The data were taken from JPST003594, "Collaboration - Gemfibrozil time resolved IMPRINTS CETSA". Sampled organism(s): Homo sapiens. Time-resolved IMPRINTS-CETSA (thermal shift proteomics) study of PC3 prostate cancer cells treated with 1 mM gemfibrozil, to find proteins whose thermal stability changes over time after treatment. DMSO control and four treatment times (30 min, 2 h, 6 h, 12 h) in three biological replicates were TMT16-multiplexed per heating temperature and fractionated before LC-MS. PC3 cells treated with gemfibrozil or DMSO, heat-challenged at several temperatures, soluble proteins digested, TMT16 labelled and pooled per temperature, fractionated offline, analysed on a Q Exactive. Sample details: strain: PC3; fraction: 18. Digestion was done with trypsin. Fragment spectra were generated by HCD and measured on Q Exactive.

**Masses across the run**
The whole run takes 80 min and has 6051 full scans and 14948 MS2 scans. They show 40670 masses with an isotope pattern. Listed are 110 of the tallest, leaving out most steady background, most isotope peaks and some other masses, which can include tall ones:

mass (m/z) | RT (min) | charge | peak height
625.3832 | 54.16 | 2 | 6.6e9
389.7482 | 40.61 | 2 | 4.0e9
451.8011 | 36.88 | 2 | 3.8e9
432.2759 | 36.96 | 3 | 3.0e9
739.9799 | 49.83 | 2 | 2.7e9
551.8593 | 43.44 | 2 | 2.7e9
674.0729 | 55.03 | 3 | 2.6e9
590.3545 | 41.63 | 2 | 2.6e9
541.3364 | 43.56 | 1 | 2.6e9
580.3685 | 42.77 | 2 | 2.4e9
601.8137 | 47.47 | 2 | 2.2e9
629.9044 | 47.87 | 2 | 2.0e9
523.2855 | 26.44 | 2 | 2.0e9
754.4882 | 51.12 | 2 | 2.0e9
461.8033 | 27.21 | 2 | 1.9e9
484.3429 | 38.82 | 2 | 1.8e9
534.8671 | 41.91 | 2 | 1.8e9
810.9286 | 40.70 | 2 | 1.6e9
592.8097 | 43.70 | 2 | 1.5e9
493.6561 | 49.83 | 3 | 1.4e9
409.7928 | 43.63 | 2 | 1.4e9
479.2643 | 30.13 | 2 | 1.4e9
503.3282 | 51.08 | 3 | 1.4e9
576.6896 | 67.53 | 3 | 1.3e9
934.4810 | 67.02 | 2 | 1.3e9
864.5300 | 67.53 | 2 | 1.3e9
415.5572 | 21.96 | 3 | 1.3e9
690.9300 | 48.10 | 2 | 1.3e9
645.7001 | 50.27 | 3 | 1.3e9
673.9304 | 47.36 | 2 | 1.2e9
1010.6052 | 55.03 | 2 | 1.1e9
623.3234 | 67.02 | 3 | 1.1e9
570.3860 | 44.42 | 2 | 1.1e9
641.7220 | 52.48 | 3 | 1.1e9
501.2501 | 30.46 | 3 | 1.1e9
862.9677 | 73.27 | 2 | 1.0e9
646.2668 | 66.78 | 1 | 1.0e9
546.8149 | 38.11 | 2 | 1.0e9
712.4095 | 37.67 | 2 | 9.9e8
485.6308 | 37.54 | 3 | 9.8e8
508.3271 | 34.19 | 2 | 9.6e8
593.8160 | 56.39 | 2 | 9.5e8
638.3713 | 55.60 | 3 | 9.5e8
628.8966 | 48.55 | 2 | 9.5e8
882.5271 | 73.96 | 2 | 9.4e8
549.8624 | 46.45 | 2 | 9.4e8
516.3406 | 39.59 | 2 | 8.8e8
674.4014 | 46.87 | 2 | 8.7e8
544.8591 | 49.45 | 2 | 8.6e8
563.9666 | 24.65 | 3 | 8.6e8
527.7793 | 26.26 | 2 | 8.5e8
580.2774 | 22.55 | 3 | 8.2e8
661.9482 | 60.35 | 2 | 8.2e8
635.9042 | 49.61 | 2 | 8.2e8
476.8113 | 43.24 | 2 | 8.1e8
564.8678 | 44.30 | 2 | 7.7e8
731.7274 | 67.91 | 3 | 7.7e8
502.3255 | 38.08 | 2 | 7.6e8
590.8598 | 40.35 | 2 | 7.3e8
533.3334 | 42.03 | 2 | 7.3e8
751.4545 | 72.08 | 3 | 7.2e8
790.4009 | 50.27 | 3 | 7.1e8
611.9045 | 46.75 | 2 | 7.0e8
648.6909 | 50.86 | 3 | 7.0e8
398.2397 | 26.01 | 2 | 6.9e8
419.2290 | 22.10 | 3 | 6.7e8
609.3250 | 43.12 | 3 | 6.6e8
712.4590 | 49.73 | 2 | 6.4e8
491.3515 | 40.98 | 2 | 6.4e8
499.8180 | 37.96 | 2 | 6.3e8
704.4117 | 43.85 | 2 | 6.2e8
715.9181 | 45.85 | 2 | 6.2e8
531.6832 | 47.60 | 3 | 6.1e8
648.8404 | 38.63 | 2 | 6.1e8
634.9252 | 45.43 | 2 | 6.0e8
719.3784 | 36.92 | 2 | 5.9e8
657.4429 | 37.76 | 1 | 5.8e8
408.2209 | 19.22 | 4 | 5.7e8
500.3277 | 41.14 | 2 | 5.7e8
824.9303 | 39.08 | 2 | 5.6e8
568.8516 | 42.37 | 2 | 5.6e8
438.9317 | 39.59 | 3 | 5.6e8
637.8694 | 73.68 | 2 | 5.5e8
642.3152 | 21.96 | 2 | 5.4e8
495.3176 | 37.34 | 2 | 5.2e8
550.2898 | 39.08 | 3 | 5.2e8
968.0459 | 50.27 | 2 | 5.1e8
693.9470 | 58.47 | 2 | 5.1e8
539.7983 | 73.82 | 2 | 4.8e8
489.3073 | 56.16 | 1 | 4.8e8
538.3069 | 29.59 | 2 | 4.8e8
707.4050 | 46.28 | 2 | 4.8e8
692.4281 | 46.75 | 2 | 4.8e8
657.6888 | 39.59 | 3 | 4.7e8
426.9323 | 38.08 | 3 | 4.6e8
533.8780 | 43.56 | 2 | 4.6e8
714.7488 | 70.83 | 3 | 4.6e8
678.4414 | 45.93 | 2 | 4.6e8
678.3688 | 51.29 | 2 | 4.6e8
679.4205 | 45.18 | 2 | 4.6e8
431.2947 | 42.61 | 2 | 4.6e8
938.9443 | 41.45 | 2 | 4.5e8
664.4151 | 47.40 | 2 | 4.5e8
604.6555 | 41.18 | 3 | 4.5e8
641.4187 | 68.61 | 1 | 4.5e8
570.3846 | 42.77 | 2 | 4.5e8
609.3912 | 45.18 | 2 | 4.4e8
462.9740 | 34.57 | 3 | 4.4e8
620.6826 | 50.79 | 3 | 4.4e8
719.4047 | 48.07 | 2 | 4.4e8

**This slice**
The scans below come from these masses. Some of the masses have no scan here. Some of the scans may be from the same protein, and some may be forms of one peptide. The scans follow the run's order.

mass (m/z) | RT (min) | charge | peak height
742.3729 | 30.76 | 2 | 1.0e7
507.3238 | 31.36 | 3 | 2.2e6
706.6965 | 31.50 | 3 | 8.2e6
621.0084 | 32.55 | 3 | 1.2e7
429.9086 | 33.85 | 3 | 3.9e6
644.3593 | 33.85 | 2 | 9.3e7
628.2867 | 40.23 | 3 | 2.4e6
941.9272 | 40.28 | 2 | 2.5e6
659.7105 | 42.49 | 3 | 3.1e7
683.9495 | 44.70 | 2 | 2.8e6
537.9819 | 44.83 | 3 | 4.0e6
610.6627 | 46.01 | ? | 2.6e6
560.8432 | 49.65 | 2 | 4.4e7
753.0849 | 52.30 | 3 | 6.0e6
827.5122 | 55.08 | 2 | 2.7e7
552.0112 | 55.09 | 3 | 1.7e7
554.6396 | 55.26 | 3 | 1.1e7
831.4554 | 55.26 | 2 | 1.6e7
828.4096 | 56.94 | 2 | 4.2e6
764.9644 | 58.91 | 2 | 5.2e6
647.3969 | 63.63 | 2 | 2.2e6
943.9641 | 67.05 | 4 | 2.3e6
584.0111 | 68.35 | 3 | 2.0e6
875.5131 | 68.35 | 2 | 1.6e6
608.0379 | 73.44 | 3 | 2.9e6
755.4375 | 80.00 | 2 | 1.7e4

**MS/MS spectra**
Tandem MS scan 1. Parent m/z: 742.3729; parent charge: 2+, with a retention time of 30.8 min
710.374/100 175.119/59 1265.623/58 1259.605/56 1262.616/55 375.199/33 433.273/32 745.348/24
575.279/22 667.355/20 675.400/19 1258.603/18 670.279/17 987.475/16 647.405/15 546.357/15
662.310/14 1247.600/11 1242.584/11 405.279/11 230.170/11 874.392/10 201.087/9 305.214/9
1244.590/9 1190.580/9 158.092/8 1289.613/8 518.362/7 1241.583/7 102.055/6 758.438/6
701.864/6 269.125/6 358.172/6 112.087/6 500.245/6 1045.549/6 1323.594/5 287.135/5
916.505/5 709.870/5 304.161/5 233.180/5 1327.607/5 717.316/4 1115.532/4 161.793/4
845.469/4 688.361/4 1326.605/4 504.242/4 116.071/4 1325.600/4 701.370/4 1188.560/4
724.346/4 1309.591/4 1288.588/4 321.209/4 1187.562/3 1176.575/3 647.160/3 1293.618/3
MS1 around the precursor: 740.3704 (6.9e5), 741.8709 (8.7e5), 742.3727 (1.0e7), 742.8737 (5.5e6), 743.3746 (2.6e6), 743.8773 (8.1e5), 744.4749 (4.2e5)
Ions assigned:
- 102.055: immonium E
- 112.087: immonium R-NH3
- 158.092: y1-NH3
- 175.119: y1
- 287.135: y2-NH3
- 304.161: y2
- 305.214: cleaved tag
- 358.172: y3-NH3
- 375.199: y3
- 405.279: a1
- 433.273: b1
- 504.242: y4
- 518.362: a2
- 546.357: b2
- 575.279: y5
- 647.405: a3
- 662.310: y6
- 675.400: b3
- 710.374: prec-CH4SO²⁺
- 745.348: y7-CH4SO
- 758.438: b4-CH4SO
- 845.469: b5-CH4SO
- 874.392: y8-CH4SO
- 916.505: b6-CH4SO
- 987.475: y9-CH4SO
- 1045.549: b7-CH4SO
Peptide: (tmtpro)-QLEM(ox)SAEAER
Confidence in the match: very strong, 99%
Other candidates: none
Source protein: Plectin (PLEC, Q15149)

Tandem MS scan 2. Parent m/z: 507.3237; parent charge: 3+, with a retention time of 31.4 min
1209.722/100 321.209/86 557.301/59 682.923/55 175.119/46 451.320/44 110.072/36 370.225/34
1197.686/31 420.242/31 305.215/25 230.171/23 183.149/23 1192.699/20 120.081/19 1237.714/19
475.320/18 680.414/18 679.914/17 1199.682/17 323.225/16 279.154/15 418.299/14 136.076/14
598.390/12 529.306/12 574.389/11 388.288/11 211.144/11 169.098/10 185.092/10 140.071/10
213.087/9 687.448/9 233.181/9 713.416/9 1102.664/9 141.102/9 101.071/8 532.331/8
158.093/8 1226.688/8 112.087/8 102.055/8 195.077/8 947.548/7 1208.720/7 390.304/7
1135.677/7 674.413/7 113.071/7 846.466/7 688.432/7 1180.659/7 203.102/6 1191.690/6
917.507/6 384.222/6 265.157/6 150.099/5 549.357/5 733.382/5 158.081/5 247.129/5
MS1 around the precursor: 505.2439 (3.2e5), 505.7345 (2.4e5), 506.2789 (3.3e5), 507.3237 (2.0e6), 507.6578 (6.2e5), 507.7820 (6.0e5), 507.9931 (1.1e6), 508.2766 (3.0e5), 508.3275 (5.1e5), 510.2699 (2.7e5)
Ions assigned:
- 101.071: immonium Q
- 112.087: immonium R-NH3
- 158.093: y1-NH3
- 175.119: y1
- 305.215: cleaved tag
- 390.304: a1
- 418.299: b1
- 475.320: b2
- 574.389: b3
- 687.448: y3-NH3
- 688.432: b4
- 1102.664: y7
Peptide: (tmtpro)-IGVNQPK(tmtpro)R
Confidence in the match: moderate, 65%
Other candidates: none
Source protein: T-complex protein 1 subunit beta (CCT2, P78371), if the peptide is right

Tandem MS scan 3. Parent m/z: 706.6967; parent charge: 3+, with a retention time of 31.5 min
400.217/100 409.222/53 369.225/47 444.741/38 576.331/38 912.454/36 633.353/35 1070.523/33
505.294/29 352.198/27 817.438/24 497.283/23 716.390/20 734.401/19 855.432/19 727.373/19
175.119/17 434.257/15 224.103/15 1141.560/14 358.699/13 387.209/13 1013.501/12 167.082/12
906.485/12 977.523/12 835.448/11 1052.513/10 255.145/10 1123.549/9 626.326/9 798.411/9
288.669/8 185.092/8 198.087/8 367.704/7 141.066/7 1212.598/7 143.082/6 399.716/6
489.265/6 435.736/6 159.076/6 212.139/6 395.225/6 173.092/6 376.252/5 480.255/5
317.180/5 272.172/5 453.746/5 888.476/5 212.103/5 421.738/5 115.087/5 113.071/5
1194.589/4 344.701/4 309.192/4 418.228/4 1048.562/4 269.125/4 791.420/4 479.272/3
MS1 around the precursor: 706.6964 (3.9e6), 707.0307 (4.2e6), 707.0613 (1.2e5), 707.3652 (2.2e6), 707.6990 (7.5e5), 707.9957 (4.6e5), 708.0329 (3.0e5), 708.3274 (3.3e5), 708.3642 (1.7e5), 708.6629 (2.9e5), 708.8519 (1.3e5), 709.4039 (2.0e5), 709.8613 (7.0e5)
Ions assigned:
- 115.087: AA-CO internal
- 141.066: GT-H2O internal
- 143.082: AA internal
- 159.076: GT internal
- 173.092: TA internal
- 175.119: y1
- 255.145: y2-NH3
- 272.172: y2
- 352.198: y3-NH3
- 369.225: y3
- 434.257: b1
- 479.272: y4-H2O
- 480.255: y4-NH3
- 497.283: y4
- 505.294: b2
- 576.331: b3
- 626.326: y5
- 633.353: b4
- 716.390: b5-H2O
- 727.373: y6
- 734.401: b5
- 798.411: y7
- 817.438: b6-H2O
- 835.448: b6
- 855.432: y8
- 888.476: b7-H2O
- 906.485: b7
- 912.454: y9
- 977.523: b8
- 1013.501: y10
- 1048.562: b9
- 1052.513: y11-H2O
- 1070.523: y11
- 1123.549: y12-H2O
- 1141.560: y12
- 1194.589: y13-H2O
- 1212.598: y13
Peptide: (tmtpro)-EAAGTTAAAGTGGATEQPPR
Confidence in the match: very strong, 99%
Other candidates: none
Source protein: U4/U6.U5 tri-snRNP-associated protein 1 (SART1, O43290)

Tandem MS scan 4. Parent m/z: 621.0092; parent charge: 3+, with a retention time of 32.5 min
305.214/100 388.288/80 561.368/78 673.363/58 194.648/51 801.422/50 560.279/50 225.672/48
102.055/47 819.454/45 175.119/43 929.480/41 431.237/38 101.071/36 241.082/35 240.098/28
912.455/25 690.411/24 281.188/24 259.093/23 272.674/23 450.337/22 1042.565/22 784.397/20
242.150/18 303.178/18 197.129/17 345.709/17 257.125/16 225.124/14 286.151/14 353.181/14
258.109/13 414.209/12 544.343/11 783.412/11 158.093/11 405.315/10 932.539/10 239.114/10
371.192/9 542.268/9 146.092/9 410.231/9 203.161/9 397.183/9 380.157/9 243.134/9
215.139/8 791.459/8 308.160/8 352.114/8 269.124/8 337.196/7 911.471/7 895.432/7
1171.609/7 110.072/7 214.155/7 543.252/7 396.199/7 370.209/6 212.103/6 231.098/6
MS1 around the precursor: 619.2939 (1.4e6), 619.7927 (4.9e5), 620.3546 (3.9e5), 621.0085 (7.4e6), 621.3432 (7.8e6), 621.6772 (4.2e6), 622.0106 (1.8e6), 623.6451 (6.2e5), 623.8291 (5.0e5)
Ions assigned:
- 101.071: immonium Q
- 102.055: immonium E
- 158.093: y1-NH3
- 175.119: y1
- 214.155: LQ-CO internal
- 215.139: EL-CO internal
- 225.124: EL-H2O internal
- 231.098: EE-CO internal
- 240.098: QE-H2O internal
- 241.082: EE-H2O internal
- 242.150: LQ internal
- 243.134: EL internal
- 257.125: QQ internal
- 258.109: QE internal
- 259.093: EE internal
- 272.674: b2-NH3²⁺
- 281.188: b2²⁺
- 286.151: y2-NH3
- 303.178: y2
- 305.214: cleaved tag
- 337.196: b3-NH3²⁺
- 345.709: b3²⁺
- 353.181: ELQ-H2O internal
- 370.209: LQQ internal
- 371.192: ELQ internal
- 405.315: a1
- 410.231: b4²⁺
- 414.209: y3-NH3
- 431.237: y3
- 542.268: y4-H2O
- 543.252: y4-NH3
- 544.343: b2-NH3
- 560.279: y4
- 561.368: b2
- 673.363: y5
- 690.411: b3
- 783.412: y6-H2O
- 784.397: y6-NH3
- 791.459: a4
- 801.422: y6
- 819.454: b4
- 911.471: y7-H2O
- 912.455: y7-NH3
- 929.480: y7
- 932.539: b5
- 1042.565: y8
- 1171.609: y9
Peptide: (tmtpro)-KQEELQQLEQQR
Confidence in the match: moderate, 75%
Other candidates: K(tmtpro)QEELQQLEQQR (very weak, 25%)
These differ only in where the modification sits.
Source protein: Plectin (PLEC, Q15149)

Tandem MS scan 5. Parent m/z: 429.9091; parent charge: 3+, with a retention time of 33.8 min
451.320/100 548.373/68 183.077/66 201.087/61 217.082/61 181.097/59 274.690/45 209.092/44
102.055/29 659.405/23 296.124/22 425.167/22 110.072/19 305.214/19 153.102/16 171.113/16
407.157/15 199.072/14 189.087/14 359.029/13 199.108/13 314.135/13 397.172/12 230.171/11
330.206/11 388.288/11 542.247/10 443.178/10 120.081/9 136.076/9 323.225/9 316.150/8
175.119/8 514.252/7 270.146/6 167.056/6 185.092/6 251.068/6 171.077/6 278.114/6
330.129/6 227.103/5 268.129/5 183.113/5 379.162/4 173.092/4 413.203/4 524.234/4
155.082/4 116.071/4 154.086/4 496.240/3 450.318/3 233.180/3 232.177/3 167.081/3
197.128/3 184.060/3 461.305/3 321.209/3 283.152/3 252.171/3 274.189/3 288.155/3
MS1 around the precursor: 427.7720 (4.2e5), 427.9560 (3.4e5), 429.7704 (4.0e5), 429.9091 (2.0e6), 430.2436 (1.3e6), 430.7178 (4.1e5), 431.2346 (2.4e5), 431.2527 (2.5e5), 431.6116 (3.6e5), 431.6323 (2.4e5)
Ions assigned:
- 102.055: a1
- 199.108: a2
- 209.092: b2-H2O
- 227.103: b2
- 274.690: y2²⁺
- 296.124: b3-H2O
- 305.214: cleaved tag
- 314.135: b3
- 316.150: SEV internal
- 413.203: PSEV internal
- 425.167: b4-H2O
- 443.178: b4
- 451.320: y1
- 514.252: a5
- 524.234: b5-H2O
- 542.247: b5
- 548.373: y2
Peptide: EPSEVPTPK(tmtpro)
Confidence in the match: very strong, 99%
Other candidates: none
Source protein: High mobility group protein HMG-I/HMG-Y (HMGA1, P17096)

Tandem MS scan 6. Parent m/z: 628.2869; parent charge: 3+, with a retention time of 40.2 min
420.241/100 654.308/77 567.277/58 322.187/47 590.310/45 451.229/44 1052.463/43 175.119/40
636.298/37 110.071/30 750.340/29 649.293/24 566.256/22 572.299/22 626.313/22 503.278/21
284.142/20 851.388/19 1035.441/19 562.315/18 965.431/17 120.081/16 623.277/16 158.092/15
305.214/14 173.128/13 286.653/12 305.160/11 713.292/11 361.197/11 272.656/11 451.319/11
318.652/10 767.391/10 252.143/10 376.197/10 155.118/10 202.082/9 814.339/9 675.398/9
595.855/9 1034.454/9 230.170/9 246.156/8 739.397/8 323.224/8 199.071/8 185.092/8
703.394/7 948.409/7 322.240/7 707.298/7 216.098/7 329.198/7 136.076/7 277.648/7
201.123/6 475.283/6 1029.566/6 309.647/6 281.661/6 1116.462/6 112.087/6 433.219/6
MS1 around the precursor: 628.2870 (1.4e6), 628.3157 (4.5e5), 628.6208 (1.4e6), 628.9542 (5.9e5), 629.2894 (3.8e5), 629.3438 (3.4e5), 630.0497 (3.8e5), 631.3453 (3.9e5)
Ions assigned:
- 112.087: immonium R-NH3
- 120.081: immonium F
- 158.092: y1-NH3
- 173.128: SI-CO internal
- 175.119: y1
- 201.123: SI internal
- 202.082: SN internal
- 216.098: NT internal
- 305.160: y2-NH3
- 305.214: cleaved tag
- 322.187: y2
- 420.241: b1
- 433.219: y3-H2O
- 451.229: y3
- 503.278: b2-CH4SO
- 566.256: y4
- 567.277: b2
- 590.310: b3-CH4SO
- 626.313: a3
- 636.298: b3-H2O
- 649.293: y5-CH4SO
- 654.308: b3
- 703.394: b4-CH4SO
- 713.292: y5
- 739.397: a4
- 750.340: y6-CH4SO
- 767.391: b4
- 814.339: y6
- 851.388: y7-CH4SO
- 965.431: y8-CH4SO
- 1052.463: y9-CH4SO
- 1116.462: y9
Peptide: (tmtpro)-DM(ox)SISNTTM(ox)DEFR
Confidence in the match: very strong, 99%
Other candidates: none
Source protein: Cullin-3 (CUL3, Q13618)

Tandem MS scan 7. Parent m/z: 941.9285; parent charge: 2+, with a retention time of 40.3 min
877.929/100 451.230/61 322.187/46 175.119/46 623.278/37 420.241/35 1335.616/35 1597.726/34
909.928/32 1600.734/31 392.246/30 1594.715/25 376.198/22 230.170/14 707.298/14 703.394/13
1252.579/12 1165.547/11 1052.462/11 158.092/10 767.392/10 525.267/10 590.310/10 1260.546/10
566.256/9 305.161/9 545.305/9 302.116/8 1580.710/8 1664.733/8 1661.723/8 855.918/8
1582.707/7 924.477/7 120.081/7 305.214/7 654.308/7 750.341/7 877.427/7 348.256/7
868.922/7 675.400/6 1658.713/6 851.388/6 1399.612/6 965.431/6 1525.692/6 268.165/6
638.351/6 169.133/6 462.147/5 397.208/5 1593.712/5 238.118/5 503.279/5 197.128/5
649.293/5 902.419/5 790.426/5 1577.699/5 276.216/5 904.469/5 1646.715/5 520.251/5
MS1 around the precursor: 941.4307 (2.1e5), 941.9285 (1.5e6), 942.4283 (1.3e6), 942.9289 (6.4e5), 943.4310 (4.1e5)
Same neutral mass as scan 6, at another charge and at about the same time. The peaks in common include scan 6's b1, b3, b4, y1, y2, y3 and y4.
Ions assigned:
- 120.081: immonium F
- 158.092: y1-NH3
- 175.119: y1
- 305.161: y2-NH3
- 305.214: cleaved tag
- 322.187: y2
- 392.246: a1
- 420.241: b1
- 451.230: y3
- 503.279: b2-CH4SO
- 566.256: y4
- 590.310: b3-CH4SO
- 649.293: y5-CH4SO
- 654.308: b3
- 703.394: b4-CH4SO
- 750.341: y6-CH4SO
- 767.392: b4
- 790.426: b5-CH4SO
- 851.388: y7-CH4SO
- 904.469: b6-CH4SO
- 909.928: prec-CH4SO²⁺
- 965.431: y8-CH4SO
- 1052.462: y9-CH4SO
- 1165.547: y10-CH4SO
- 1252.579: y11-CH4SO
- 1399.612: y12-CH4SO
Peptide: (tmtpro)-DM(ox)SISNTTM(ox)DEFR
Confidence in the match: very strong, 99%
Other candidates: none
Source protein: Cullin-3 (CUL3, Q13618)

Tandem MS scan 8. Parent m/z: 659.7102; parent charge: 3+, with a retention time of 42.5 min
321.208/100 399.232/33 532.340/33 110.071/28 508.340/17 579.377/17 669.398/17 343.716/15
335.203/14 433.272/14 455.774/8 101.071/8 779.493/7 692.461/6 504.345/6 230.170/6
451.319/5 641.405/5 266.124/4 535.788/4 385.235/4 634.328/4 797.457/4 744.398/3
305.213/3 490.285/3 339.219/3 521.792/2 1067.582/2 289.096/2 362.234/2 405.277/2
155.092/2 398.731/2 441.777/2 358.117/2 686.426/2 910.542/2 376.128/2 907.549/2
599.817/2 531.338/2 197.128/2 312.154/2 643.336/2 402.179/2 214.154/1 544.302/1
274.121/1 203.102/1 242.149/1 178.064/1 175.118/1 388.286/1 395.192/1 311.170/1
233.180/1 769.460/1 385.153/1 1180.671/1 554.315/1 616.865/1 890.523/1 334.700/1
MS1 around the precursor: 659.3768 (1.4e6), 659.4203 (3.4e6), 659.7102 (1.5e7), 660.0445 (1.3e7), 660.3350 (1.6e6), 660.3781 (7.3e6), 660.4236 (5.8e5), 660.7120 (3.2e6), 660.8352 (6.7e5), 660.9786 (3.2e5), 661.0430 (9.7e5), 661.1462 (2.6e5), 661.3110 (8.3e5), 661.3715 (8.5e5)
Ions assigned:
- 101.071: immonium Q
- 110.071: immonium H
- 214.154: QL-CO internal
- 242.149: QL internal
- 266.124: HQ internal
- 274.121: LC(cam) internal
- 289.096: C(cam)Q internal
- 305.213: cleaved tag
- 335.203: b4²⁺
- 358.117: C(cam)QS-H2O internal
- 362.234: b1
- 376.128: C(cam)QS internal
- 399.232: b5²⁺
- 402.179: QLC(cam) internal
- 405.277: a2
- 433.272: b2
- 451.319: y1
- 455.774: b6²⁺
- 504.345: a3
- 508.340: y2
- 532.340: b3
- 535.788: b7²⁺
- 579.377: y3
- 599.817: b8²⁺
- 634.328: b9-H2O²⁺
- 641.405: a4
- 643.336: b9²⁺
- 669.398: b4
- 692.461: y4
- 769.460: a5
- 779.493: y5
- 797.457: b5
- 890.523: y6-NH3
- 907.549: y6
- 910.542: b6
- 1067.582: y7
- 1180.671: y8
Peptide: (tmtpro)-GAVHQLC(cam)QSLAGK(tmtpro)
Confidence in the match: very strong, 99%
Other candidates: none
Source protein: Dihydropteridine reductase (QDPR, P09417)

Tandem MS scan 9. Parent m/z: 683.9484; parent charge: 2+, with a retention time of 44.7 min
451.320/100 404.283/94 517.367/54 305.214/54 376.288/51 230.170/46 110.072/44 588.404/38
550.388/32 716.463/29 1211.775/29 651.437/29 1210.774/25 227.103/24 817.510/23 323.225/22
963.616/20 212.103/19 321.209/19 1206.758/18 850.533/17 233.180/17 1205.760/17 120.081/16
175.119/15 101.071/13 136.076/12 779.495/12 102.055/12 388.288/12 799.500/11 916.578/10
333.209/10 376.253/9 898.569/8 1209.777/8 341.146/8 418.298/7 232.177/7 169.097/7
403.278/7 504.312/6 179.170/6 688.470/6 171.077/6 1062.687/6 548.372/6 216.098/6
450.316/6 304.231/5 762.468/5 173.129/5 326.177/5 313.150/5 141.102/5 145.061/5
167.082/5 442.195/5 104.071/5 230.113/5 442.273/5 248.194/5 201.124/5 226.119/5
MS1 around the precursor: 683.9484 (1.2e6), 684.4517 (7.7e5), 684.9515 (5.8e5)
Ions assigned:
- 101.071: immonium Q
- 173.129: TV-CO internal
- 201.124: TV internal
- 212.103: QT-H2O internal
- 230.113: QT internal
- 305.214: cleaved tag
- 376.288: a1
- 404.283: b1
- 451.320: y1
- 517.367: b2
- 550.388: y2
- 588.404: b3
- 651.437: y3
- 688.470: a4
- 716.463: b4
- 762.468: y4-NH3
- 779.495: y4
- 799.500: b5-H2O
- 817.510: b5
- 850.533: y5
- 898.569: b6-H2O
- 916.578: b6
- 963.616: y6
Peptide: (tmtpro)-VLAQTVK(tmtpro)
Confidence in the match: very strong, 99%
Other candidates: none
Source protein: T-complex protein 1 subunit beta (CCT2, P78371)

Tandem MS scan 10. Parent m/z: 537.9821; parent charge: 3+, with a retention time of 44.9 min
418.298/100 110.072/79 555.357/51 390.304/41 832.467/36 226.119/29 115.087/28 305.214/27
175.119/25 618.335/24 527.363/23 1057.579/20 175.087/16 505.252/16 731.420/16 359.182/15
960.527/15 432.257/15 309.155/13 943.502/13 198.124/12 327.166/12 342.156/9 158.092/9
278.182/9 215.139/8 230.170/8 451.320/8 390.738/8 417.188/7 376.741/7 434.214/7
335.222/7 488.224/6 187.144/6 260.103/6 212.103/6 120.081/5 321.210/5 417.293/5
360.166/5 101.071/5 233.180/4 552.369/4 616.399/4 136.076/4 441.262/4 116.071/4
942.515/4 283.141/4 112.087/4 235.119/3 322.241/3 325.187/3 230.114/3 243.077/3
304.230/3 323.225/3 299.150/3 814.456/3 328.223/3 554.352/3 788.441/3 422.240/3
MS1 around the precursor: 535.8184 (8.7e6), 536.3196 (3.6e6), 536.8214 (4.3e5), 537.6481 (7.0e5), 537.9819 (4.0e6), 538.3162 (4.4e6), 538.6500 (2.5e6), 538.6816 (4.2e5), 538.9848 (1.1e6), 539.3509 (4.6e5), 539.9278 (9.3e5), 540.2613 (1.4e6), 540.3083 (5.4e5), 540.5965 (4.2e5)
Ions assigned:
- 101.071: immonium Q
- 110.072: immonium H
- 112.087: immonium R-NH3
- 158.092: y1-NH3
- 175.119: y1
- 187.144: TI-CO internal
- 198.124: PQ-CO internal
- 212.103: QT-H2O internal
- 215.139: TI internal
- 226.119: PQ internal
- 230.114: QT internal
- 235.119: HP internal
- 260.103: GW(ox) internal
- 278.182: b2²⁺
- 305.214: cleaved tag
- 309.155: PQT-H2O internal
- 327.166: PQT internal
- 328.223: TII internal
- 359.182: y2-H2O
- 360.166: y2-NH3
- 390.304: a1
- 390.738: b4²⁺
- 417.188: y3-NH3
- 418.298: b1
- 432.257: b5-H2O²⁺
- 434.214: y3
- 441.262: b5²⁺
- 488.224: y4-NH3
- 505.252: y4
- 527.363: a2
- 555.357: b2
- 618.335: y5
- 731.420: y6
- 814.456: y7-H2O
- 832.467: y7
- 942.515: y8-H2O
- 943.502: y8-NH3
- 960.527: y8
- 1057.579: y9
Peptide: (tmtpro)-IHPQTIIAGW(ox)R
Confidence in the match: moderate, 75%
Other candidates: none
Source protein: T-complex protein 1 subunit beta (CCT2, P78371), if the peptide is right

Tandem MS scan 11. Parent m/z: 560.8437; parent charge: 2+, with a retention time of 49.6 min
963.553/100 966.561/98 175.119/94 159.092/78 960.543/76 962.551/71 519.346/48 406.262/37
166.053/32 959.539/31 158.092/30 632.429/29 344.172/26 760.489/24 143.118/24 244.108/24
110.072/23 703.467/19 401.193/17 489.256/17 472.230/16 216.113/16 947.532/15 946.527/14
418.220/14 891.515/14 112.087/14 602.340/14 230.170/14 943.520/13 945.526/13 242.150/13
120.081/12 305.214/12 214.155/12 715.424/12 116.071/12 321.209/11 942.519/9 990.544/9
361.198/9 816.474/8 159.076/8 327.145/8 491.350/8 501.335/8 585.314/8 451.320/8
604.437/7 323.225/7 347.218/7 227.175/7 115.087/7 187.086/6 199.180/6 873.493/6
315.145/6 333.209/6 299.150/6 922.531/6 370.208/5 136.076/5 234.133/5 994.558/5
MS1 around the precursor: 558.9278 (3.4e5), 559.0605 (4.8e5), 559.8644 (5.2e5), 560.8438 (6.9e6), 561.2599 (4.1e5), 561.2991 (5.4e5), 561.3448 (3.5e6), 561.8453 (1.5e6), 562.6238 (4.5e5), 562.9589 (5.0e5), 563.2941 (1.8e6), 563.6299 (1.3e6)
Ions assigned:
- 112.087: immonium R-NH3
- 158.092: y1-NH3
- 159.092: immonium W
- 175.119: y1
- 242.150: IAG internal
- 305.214: cleaved tag
- 315.145: AGW internal
- 344.172: y2-NH3
- 361.198: y2
- 401.193: y3-NH3
- 406.262: b1
- 418.220: y3
- 472.230: y4-NH3
- 489.256: y4
- 491.350: a2
- 501.335: b2-H2O
- 519.346: b2
- 585.314: y5-NH3
- 602.340: y5
- 604.437: a3
- 632.429: b3
- 703.467: b4
- 715.424: y6
- 760.489: b5
Peptide: (tmtpro)-TIIAGWR
Confidence in the match: very strong, 99%
Other candidates: none
Source protein: T-complex protein 1 subunit beta (CCT2, P78371)

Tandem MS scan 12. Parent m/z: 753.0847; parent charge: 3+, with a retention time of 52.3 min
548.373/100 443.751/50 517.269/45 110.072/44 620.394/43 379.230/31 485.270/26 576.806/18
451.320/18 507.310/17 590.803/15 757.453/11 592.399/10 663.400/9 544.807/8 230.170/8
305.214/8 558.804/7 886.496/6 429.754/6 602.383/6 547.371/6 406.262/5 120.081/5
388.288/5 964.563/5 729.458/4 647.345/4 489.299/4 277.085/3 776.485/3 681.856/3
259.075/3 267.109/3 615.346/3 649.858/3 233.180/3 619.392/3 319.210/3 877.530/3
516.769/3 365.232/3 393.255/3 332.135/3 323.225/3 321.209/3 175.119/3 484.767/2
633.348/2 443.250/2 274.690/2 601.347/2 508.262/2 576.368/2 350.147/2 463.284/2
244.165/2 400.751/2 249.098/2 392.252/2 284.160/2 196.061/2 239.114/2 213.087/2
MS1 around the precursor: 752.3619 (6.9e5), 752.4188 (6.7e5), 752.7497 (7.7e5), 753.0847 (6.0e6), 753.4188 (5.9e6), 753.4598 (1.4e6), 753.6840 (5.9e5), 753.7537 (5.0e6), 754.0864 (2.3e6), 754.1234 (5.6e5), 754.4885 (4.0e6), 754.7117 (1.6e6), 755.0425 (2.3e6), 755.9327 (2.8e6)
Ions assigned:
- 110.072: immonium H
- 120.081: immonium F
- 213.087: DP internal
- 239.114: HE-CO internal
- 249.098: HE-H2O internal
- 259.075: EM(ox)-H2O internal
- 267.109: HE internal
- 274.690: y2²⁺
- 277.085: EM(ox) internal
- 305.214: cleaved tag
- 379.230: b4²⁺
- 406.262: b1
- 443.751: b5²⁺
- 451.320: y1
- 489.299: b2-H2O
- 507.310: b2
- 508.262: b6-H2O²⁺
- 517.269: b6²⁺
- 548.373: y2
- 590.803: b7²⁺
- 592.399: a3
- 602.383: b3-H2O
- 620.394: b3
- 647.345: b8²⁺
- 663.400: y3
- 681.856: b9-H2O²⁺
- 729.458: a4
- 757.453: b4
- 776.485: y4
- 877.530: y5
- 886.496: b5
- 964.563: y6
Peptide: (tmtpro)-TTIHEM(ox)FLSTLDPK(tmtpro)
Confidence in the match: very strong, 99%
Other candidates: none
Source protein: Acyl-coenzyme A thioesterase 9, mitochondrial (ACOT9, Q9Y305)

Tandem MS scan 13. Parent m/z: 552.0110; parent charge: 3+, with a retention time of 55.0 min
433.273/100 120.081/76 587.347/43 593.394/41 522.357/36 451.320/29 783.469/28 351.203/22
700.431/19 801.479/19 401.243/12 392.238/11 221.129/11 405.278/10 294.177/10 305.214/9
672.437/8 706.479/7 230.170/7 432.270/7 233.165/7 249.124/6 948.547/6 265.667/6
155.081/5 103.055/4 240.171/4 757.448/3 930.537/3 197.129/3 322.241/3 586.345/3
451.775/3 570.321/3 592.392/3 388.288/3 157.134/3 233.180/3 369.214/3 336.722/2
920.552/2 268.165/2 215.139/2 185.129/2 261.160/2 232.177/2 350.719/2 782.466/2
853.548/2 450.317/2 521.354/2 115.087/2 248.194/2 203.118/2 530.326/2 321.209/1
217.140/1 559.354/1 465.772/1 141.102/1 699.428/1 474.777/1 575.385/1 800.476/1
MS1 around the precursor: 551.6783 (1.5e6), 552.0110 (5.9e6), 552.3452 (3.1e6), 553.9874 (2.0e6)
Ions assigned:
- 120.081: immonium F
- 155.081: PG internal
- 157.134: IA-CO internal
- 185.129: IA internal
- 197.129: IT-H2O internal
- 215.139: IT internal
- 221.129: TF-CO internal
- 233.165: FI-CO internal
- 249.124: TF internal
- 261.160: FI internal
- 268.165: PGI internal
- 305.214: cleaved tag
- 369.214: PGIT internal
- 405.278: a1
- 433.273: b1
- 451.320: y1
- 522.357: y2
- 530.326: b2
- 559.354: a3
- 570.321: b3-NH3
- 575.385: y3-H2O
- 587.347: b3
- 593.394: y3
- 672.437: a4
- 700.431: b4
- 706.479: y4
- 783.469: b5-H2O
- 801.479: b5
- 853.548: y5
- 920.552: a6
- 930.537: b6-H2O
- 948.547: b6
Peptide: (tmtpro)-QPGITFIAAK(tmtpro)
Confidence in the match: very strong, 99%
Other candidates: none
Source protein: Cathepsin D (CTSD, P07339)

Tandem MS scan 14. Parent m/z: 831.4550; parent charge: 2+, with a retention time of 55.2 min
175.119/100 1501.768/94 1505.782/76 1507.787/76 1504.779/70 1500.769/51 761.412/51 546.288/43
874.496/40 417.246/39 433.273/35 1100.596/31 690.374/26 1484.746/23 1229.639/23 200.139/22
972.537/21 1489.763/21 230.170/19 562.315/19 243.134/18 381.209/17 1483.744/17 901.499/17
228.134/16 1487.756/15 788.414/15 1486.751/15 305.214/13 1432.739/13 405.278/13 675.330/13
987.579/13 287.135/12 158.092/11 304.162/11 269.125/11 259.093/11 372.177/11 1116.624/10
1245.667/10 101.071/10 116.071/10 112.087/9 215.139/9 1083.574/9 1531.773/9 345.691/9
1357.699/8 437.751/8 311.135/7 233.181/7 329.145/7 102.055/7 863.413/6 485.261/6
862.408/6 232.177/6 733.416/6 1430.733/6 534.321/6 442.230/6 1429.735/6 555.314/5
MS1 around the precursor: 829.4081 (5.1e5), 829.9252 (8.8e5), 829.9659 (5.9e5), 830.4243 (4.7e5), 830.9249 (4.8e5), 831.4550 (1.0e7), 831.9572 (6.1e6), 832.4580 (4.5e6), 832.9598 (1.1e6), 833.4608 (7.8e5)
Ions assigned:
- 101.071: immonium Q
- 102.055: immonium E
- 112.087: immonium R-NH3
- 158.092: y1-NH3
- 175.119: y1
- 215.139: LE-CO internal
- 243.134: LE internal
- 259.093: EE internal
- 287.135: y2-NH3
- 304.162: y2
- 305.214: cleaved tag
- 311.135: EQA-H2O internal
- 329.145: EQA internal
- 372.177: LEE internal
- 405.278: a1
- 417.246: y3
- 433.273: b1
- 442.230: EQAL internal
- 485.261: LLEE internal
- 534.321: a2
- 546.288: y4
- 562.315: b2
- 675.330: y5
- 690.374: b3
- 733.416: a4
- 761.412: b4
- 788.414: y6
- 874.496: b5
- 901.499: y7
- 972.537: y8
- 987.579: b6
- 1083.574: y9-NH3
- 1100.596: y9
- 1116.624: b7
- 1229.639: y10
- 1245.667: b8
Peptide: (tmtpro)-QEQALLEEIER
Confidence in the match: very strong, 99%
Other candidates: none
Source protein: Plectin (PLEC, Q15149)

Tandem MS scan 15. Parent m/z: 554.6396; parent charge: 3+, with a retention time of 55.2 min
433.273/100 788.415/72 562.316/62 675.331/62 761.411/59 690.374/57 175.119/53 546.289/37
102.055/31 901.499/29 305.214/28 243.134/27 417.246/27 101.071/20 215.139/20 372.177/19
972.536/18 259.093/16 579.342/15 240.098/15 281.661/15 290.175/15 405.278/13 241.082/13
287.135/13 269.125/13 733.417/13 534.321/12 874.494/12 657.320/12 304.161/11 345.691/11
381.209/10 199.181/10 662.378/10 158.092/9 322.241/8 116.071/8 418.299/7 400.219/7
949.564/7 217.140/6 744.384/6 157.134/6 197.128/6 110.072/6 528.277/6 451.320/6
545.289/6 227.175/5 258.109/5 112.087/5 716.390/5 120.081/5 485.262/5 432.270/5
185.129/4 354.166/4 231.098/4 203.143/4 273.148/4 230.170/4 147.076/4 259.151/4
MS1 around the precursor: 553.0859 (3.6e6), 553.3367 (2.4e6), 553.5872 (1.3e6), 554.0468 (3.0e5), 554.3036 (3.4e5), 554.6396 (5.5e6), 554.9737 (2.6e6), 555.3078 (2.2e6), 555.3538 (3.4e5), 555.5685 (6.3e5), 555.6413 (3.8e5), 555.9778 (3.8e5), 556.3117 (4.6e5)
Same neutral mass as scan 14, in a different charge state and at about the same time. Recurring here: scan 14's y1, y2, y3, y4, y5, y6, y7 and y8.
Ions assigned:
- 101.071: immonium Q
- 102.055: immonium E
- 112.087: immonium R-NH3
- 157.134: AL-CO internal
- 158.092: y1-NH3
- 175.119: y1
- 185.129: AL internal
- 199.181: LL-CO internal
- 215.139: LE-CO internal
- 227.175: LL internal
- 231.098: EE-CO internal
- 240.098: EQ-H2O internal
- 241.082: EE-H2O internal
- 243.134: LE internal
- 258.109: EQ internal
- 259.093: EE internal
- 287.135: y2-NH3
- 304.161: y2
- 305.214: cleaved tag
- 354.166: LEE-H2O internal
- 372.177: LEE internal
- 400.219: y3-NH3
- 405.278: a1
- 417.246: y3
- 433.273: b1
- 485.262: LLEE internal
- 528.277: y4-H2O
- 534.321: a2
- 545.289: b2-NH3
- 546.289: y4
- 562.316: b2
- 657.320: y5-H2O
- 662.378: a3
- 675.331: y5
- 690.374: b3
- 733.417: a4
- 744.384: b4-NH3
- 761.411: b4
- 788.415: y6
- 874.494: b5
- 901.499: y7
- 972.536: y8
Peptide: (tmtpro)-QEQALLEEIER
Confidence in the match: very strong, 99%
Other candidates: none
Source protein: Plectin (PLEC, Q15149)

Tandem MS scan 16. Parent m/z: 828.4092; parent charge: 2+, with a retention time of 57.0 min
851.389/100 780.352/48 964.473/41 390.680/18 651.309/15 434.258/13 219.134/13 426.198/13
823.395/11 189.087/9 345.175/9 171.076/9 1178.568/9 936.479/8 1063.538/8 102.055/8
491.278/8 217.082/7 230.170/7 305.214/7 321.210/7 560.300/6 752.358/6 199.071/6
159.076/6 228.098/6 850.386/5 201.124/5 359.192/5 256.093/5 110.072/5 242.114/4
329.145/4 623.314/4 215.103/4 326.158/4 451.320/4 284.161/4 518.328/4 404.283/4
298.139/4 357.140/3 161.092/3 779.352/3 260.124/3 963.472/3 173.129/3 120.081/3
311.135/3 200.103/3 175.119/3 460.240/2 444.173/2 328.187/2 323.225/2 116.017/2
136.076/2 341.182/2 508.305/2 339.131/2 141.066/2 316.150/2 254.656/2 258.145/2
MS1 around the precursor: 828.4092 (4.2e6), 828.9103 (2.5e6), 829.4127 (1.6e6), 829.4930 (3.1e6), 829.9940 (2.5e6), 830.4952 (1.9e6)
Ions assigned:
- 102.055: immonium E
- 141.066: TG-H2O internal
- 159.076: TG internal
- 161.092: TS-CO internal
- 171.076: TS-H2O internal
- 189.087: TS internal
- 199.071: DT-H2O internal
- 201.124: y2-H2O
- 215.103: VD internal
- 217.082: DT internal
- 219.134: y2
- 242.114: TGT-H2O internal
- 260.124: TGT internal
- 298.139: VDT-H2O internal
- 305.214: cleaved tag
- 316.150: VDT internal
- 328.187: IVD internal
- 359.192: y4-H2O
- 434.258: b1
- 460.240: y5-H2O
- 491.278: b2
- 623.314: a3
- 651.309: b3
- 752.358: a4
- 780.352: b4
- 823.395: a5
- 851.389: b5
- 936.479: a6
- 964.473: b6
- 1063.538: b7
- 1178.568: b8
Peptide: (tmtpro)-EGC(cam)EAIVDTGTSL
Confidence in the match: very strong, 99%
Other candidates: none
Source protein: Cathepsin D (CTSD, P07339)

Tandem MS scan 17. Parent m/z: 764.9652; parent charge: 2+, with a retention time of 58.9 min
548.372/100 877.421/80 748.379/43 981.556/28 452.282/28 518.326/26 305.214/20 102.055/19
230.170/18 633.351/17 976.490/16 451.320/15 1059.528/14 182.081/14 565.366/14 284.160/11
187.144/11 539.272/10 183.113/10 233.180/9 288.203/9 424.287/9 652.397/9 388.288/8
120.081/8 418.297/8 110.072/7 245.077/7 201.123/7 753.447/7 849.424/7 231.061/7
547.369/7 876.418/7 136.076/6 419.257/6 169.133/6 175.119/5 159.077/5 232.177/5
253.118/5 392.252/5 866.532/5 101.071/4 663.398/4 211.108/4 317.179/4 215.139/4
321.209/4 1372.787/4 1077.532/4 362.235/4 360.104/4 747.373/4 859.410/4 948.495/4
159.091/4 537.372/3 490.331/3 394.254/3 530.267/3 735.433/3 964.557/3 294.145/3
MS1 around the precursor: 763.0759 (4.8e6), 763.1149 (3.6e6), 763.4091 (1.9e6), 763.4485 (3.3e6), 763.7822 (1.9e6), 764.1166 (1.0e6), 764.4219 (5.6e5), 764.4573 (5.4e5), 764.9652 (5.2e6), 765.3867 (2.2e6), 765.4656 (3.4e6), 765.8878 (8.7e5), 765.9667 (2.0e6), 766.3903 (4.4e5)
Against scan 12, this peptide measures about 728.32 Da lighter. The peaks in common include that scan's y1, y2, y3 and y6.
Ions assigned:
- 120.081: immonium F
- 305.214: cleaved tag
- 424.287: a1
- 451.320: y1
- 452.282: b1
- 537.372: a2
- 548.372: y2
- 565.366: b2
- 652.397: b3
- 663.398: y3
- 735.433: b4-H2O
- 753.447: b4
- 866.532: b5
- 964.557: y6
- 981.556: b6
Peptide: (tmtpro)-FLSTLDPK(tmtpro)
Confidence in the match: very strong, 99%
Other candidates: none
Source protein: Acyl-coenzyme A thioesterase 9, mitochondrial (ACOT9, Q9Y305)

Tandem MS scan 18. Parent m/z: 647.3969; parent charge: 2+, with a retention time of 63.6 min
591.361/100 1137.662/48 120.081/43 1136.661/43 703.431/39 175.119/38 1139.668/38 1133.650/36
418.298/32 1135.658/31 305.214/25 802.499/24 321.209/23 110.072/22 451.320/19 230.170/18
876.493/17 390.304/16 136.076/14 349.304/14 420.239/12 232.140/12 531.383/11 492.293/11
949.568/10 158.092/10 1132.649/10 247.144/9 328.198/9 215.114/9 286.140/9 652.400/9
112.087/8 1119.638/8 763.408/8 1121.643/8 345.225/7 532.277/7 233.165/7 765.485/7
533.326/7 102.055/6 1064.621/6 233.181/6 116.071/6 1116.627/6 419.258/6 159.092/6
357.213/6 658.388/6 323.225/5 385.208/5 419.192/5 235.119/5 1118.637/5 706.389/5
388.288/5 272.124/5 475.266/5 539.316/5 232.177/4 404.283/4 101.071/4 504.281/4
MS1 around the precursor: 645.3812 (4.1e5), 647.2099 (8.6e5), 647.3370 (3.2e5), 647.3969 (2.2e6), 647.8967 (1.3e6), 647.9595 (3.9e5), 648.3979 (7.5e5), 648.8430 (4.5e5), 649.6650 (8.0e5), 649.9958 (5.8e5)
Ions assigned:
- 112.087: immonium R-NH3
- 120.081: immonium F
- 158.092: y1-NH3
- 175.119: y1
- 215.114: y2-NH3
- 232.140: y2
- 247.144: VF internal
- 272.124: GDV internal
- 286.140: LGD internal
- 305.214: cleaved tag
- 328.198: y3-NH3
- 345.225: y3
- 385.208: LGDV internal
- 390.304: a1
- 418.298: b1
- 419.192: GDVF internal
- 475.266: y4-NH3
- 492.293: y4
- 531.383: b2
- 591.361: y5
- 703.431: b4
- 706.389: y6
- 763.408: y7
- 802.499: b5
- 876.493: y8
- 949.568: b6
Peptide: (tmtpro)-ILGDVFIGR
Confidence in the match: very strong, 99%
Other candidates: none
Source protein: Cathepsin D (CTSD, P07339)

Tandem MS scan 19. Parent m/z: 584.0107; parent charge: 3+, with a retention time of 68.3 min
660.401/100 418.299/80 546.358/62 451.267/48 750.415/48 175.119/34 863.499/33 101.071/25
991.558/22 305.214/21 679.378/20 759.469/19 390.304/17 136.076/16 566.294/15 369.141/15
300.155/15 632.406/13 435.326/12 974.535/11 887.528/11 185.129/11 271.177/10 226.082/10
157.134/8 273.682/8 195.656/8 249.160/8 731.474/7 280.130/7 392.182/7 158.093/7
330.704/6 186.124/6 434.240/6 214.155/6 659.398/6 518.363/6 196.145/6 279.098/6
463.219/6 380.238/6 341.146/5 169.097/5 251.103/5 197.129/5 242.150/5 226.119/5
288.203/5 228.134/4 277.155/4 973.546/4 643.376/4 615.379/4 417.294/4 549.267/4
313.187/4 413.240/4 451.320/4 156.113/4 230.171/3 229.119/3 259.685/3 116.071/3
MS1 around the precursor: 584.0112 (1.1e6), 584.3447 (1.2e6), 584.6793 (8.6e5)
Ions assigned:
- 101.071: immonium Q
- 136.076: immonium Y
- 157.134: IA-CO internal
- 158.093: y1-NH3
- 175.119: y1
- 185.129: IA internal
- 214.155: QI-CO internal
- 228.134: VQ internal
- 229.119: LD internal
- 242.150: QI internal
- 249.160: YL-CO internal
- 251.103: DY-CO internal
- 271.177: y2-NH3
- 277.155: YL internal
- 279.098: DY internal
- 288.203: y2
- 300.155: ALD internal
- 305.214: cleaved tag
- 313.187: QIA internal
- 390.304: a1
- 392.182: LDY internal
- 413.240: IALD internal
- 418.299: b1
- 434.240: y3-NH3
- 451.267: y3
- 463.219: ALDY internal
- 518.363: a2
- 546.358: b2
- 549.267: y4-NH3
- 566.294: y4
- 632.406: a3
- 643.376: b3-NH3
- 660.401: b3
- 679.378: y5
- 731.474: a4
- 750.415: y6
- 759.469: b4
- 863.499: y7
- 887.528: b5
- 973.546: y8-H2O
- 974.535: y8-NH3
- 991.558: y8
Peptide: (tmtpro)-LQNVQIALDYLR
Confidence in the match: very strong, 99%
Other candidates: none
Source protein: Plectin (PLEC, Q15149)

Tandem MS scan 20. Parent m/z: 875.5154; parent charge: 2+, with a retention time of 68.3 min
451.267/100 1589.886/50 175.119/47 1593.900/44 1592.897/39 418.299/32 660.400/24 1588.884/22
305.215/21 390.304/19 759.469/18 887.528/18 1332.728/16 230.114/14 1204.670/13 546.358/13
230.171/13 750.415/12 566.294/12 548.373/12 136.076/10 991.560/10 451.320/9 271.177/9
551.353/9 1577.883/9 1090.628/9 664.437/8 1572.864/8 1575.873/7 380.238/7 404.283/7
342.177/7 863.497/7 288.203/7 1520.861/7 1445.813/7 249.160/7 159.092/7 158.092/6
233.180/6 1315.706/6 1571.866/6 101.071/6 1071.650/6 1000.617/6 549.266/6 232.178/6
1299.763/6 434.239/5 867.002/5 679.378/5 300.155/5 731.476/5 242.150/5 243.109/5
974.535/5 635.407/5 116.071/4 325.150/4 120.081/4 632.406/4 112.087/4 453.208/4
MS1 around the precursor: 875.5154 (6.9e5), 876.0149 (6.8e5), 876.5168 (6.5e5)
The same neutral mass as scan 19, in a different charge state and at about the same time. The peaks in common include scan 19's y1, y2, y3, y4, y5, y6, y7 and y8.
Ions assigned:
- 101.071: immonium Q
- 112.087: immonium R-NH3
- 136.076: immonium Y
- 158.092: y1-NH3
- 175.119: y1
- 242.150: QI internal
- 243.109: QN internal
- 271.177: y2-NH3
- 288.203: y2
- 300.155: ALD internal
- 305.215: cleaved tag
- 342.177: QNV internal
- 390.304: a1
- 418.299: b1
- 434.239: y3-NH3
- 451.267: y3
- 546.358: b2
- 549.266: y4-NH3
- 566.294: y4
- 632.406: a3
- 660.400: b3
- 679.378: y5
- 731.476: a4
- 750.415: y6
- 759.469: b4
- 863.497: y7
- 867.002: prec-NH3²⁺
- 887.528: b5
- 974.535: y8-NH3
- 991.560: y8
- 1000.617: b6
- 1071.650: b7
- 1090.628: y9
- 1204.670: y10
- 1299.763: b9
- 1315.706: y11-NH3
- 1332.728: y11
Peptide: (tmtpro)-LQNVQIALDYLR
Confidence in the match: very strong, 99%
Other candidates: none
Source protein: Plectin (PLEC, Q15149)

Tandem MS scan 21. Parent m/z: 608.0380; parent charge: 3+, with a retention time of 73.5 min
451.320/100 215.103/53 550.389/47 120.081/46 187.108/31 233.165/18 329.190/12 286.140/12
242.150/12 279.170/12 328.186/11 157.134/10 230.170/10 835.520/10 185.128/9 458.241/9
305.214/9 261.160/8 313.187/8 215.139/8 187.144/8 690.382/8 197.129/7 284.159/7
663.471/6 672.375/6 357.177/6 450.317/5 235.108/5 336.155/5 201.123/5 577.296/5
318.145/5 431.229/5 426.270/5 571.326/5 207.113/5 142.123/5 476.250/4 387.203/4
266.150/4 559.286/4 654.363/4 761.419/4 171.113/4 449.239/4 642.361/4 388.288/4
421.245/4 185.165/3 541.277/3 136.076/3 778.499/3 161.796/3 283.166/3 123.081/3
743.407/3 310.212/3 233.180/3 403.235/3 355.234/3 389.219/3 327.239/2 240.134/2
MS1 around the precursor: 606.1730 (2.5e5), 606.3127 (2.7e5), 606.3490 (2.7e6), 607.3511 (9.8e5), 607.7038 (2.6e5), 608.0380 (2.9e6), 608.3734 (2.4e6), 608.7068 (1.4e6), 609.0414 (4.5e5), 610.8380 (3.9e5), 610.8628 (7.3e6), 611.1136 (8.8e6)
Ions assigned:
- 120.081: immonium F
- 157.134: AI-CO internal
- 171.113: IG internal
- 185.128: AI internal
- 187.144: a2
- 197.129: b2-H2O
- 207.113: SF-CO internal
- 215.139: b2
- 233.165: FI-CO internal
- 235.108: SF internal
- 242.150: IGA internal
- 261.160: FI internal
- 284.159: b3-H2O
- 286.140: IGD internal
- 305.214: cleaved tag
- 313.187: GAIA internal
- 318.145: TSF-H2O internal
- 328.186: DLV internal
- 336.155: TSF internal
- 355.234: IGAI internal
- 357.177: AIGD internal
- 389.219: FIGA internal
- 421.245: a4
- 431.229: b4-H2O
- 449.239: b4
- 451.320: y1
- 550.389: y2
- 663.471: y3
- 672.375: b7-H2O
- 690.382: b7
- 778.499: y4
- 835.520: y5
Peptide: LTSFIGAIAIGDLVK(tmtpro)
Confidence in the match: very strong, 98%
Other candidates: none
Source protein: T-complex protein 1 subunit beta (CCT2, P78371)

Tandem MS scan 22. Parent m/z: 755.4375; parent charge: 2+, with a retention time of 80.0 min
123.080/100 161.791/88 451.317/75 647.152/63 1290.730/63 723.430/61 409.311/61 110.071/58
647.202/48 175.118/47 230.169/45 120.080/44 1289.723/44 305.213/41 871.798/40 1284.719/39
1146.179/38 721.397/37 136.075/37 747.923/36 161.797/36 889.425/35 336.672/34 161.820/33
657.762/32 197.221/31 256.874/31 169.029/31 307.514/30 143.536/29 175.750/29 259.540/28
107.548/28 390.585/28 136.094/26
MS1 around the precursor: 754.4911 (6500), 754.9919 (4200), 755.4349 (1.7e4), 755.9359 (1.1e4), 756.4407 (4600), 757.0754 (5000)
Ions assigned: no assignments
Peptide: unknown

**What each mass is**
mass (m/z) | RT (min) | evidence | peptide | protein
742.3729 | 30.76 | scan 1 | (tmtpro)-QLEM(ox)SAEAER | PLEC
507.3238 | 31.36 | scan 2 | (tmtpro)-IGVNQPK(tmtpro)R (uncertain) | CCT2, if the peptide is right
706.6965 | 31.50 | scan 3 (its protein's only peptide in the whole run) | (tmtpro)-EAAGTTAAAGTGGATEQPPR | SART1 (rests on one peptide)
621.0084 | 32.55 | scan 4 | (tmtpro)-KQEELQQLEQQR (site uncertain) | PLEC
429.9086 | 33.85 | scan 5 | EPSEVPTPK(tmtpro) | HMGA1
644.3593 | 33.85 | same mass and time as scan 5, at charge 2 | EPSEVPTPK(tmtpro) | HMGA1
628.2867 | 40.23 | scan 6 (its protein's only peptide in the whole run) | (tmtpro)-DM(ox)SISNTTM(ox)DEFR | CUL3 (rests on one peptide)
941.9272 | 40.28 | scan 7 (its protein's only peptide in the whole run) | (tmtpro)-DM(ox)SISNTTM(ox)DEFR | CUL3 (rests on one peptide)
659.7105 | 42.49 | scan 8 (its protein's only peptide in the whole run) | (tmtpro)-GAVHQLC(cam)QSLAGK(tmtpro) | QDPR (rests on one peptide)
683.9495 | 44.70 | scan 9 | (tmtpro)-VLAQTVK(tmtpro) | CCT2
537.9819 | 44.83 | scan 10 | (tmtpro)-IHPQTIIAGW(ox)R (uncertain) | CCT2, if the peptide is right
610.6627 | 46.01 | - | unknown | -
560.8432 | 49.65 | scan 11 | (tmtpro)-TIIAGWR | CCT2
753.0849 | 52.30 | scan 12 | (tmtpro)-TTIHEM(ox)FLSTLDPK(tmtpro) | ACOT9
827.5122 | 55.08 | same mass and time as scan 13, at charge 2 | (tmtpro)-QPGITFIAAK(tmtpro) | CTSD
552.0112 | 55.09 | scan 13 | (tmtpro)-QPGITFIAAK(tmtpro) | CTSD
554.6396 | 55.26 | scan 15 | (tmtpro)-QEQALLEEIER | PLEC
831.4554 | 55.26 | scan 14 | (tmtpro)-QEQALLEEIER | PLEC
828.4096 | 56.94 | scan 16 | (tmtpro)-EGC(cam)EAIVDTGTSL | CTSD
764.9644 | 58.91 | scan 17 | (tmtpro)-FLSTLDPK(tmtpro) | ACOT9
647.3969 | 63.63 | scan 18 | (tmtpro)-ILGDVFIGR | CTSD
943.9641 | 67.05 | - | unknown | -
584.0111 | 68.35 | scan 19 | (tmtpro)-LQNVQIALDYLR | PLEC
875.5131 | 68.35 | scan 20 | (tmtpro)-LQNVQIALDYLR | PLEC
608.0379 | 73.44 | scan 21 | LTSFIGAIAIGDLVK(tmtpro) | CCT2
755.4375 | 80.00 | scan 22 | unknown | -

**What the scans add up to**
- Scans 1, 4, 14, 15, 19 and 20: 4 peptides of Plectin (PLEC, Q15149). These scans cover residues 237-248, 1387-1397, 2512-2521 and 2706-2717 of its 4684 residues.
- Scans 9, 11 and 21: 3 peptides of T-complex protein 1 subunit beta (CCT2, P78371). These scans cover residues 26-40, 125-131 and 396-402 of its 535 residues. Scans 2 and 10 may belong here too.
- Scans 12 and 17: 2 peptides of Acyl-coenzyme A thioesterase 9, mitochondrial (ACOT9, Q9Y305). These scans cover residues 259-272 of its 439 residues.
- Scans 13, 16 and 18: 3 peptides of Cathepsin D (CTSD, P07339). These scans cover residues 185-194, 288-300 and 384-392 of its 412 residues.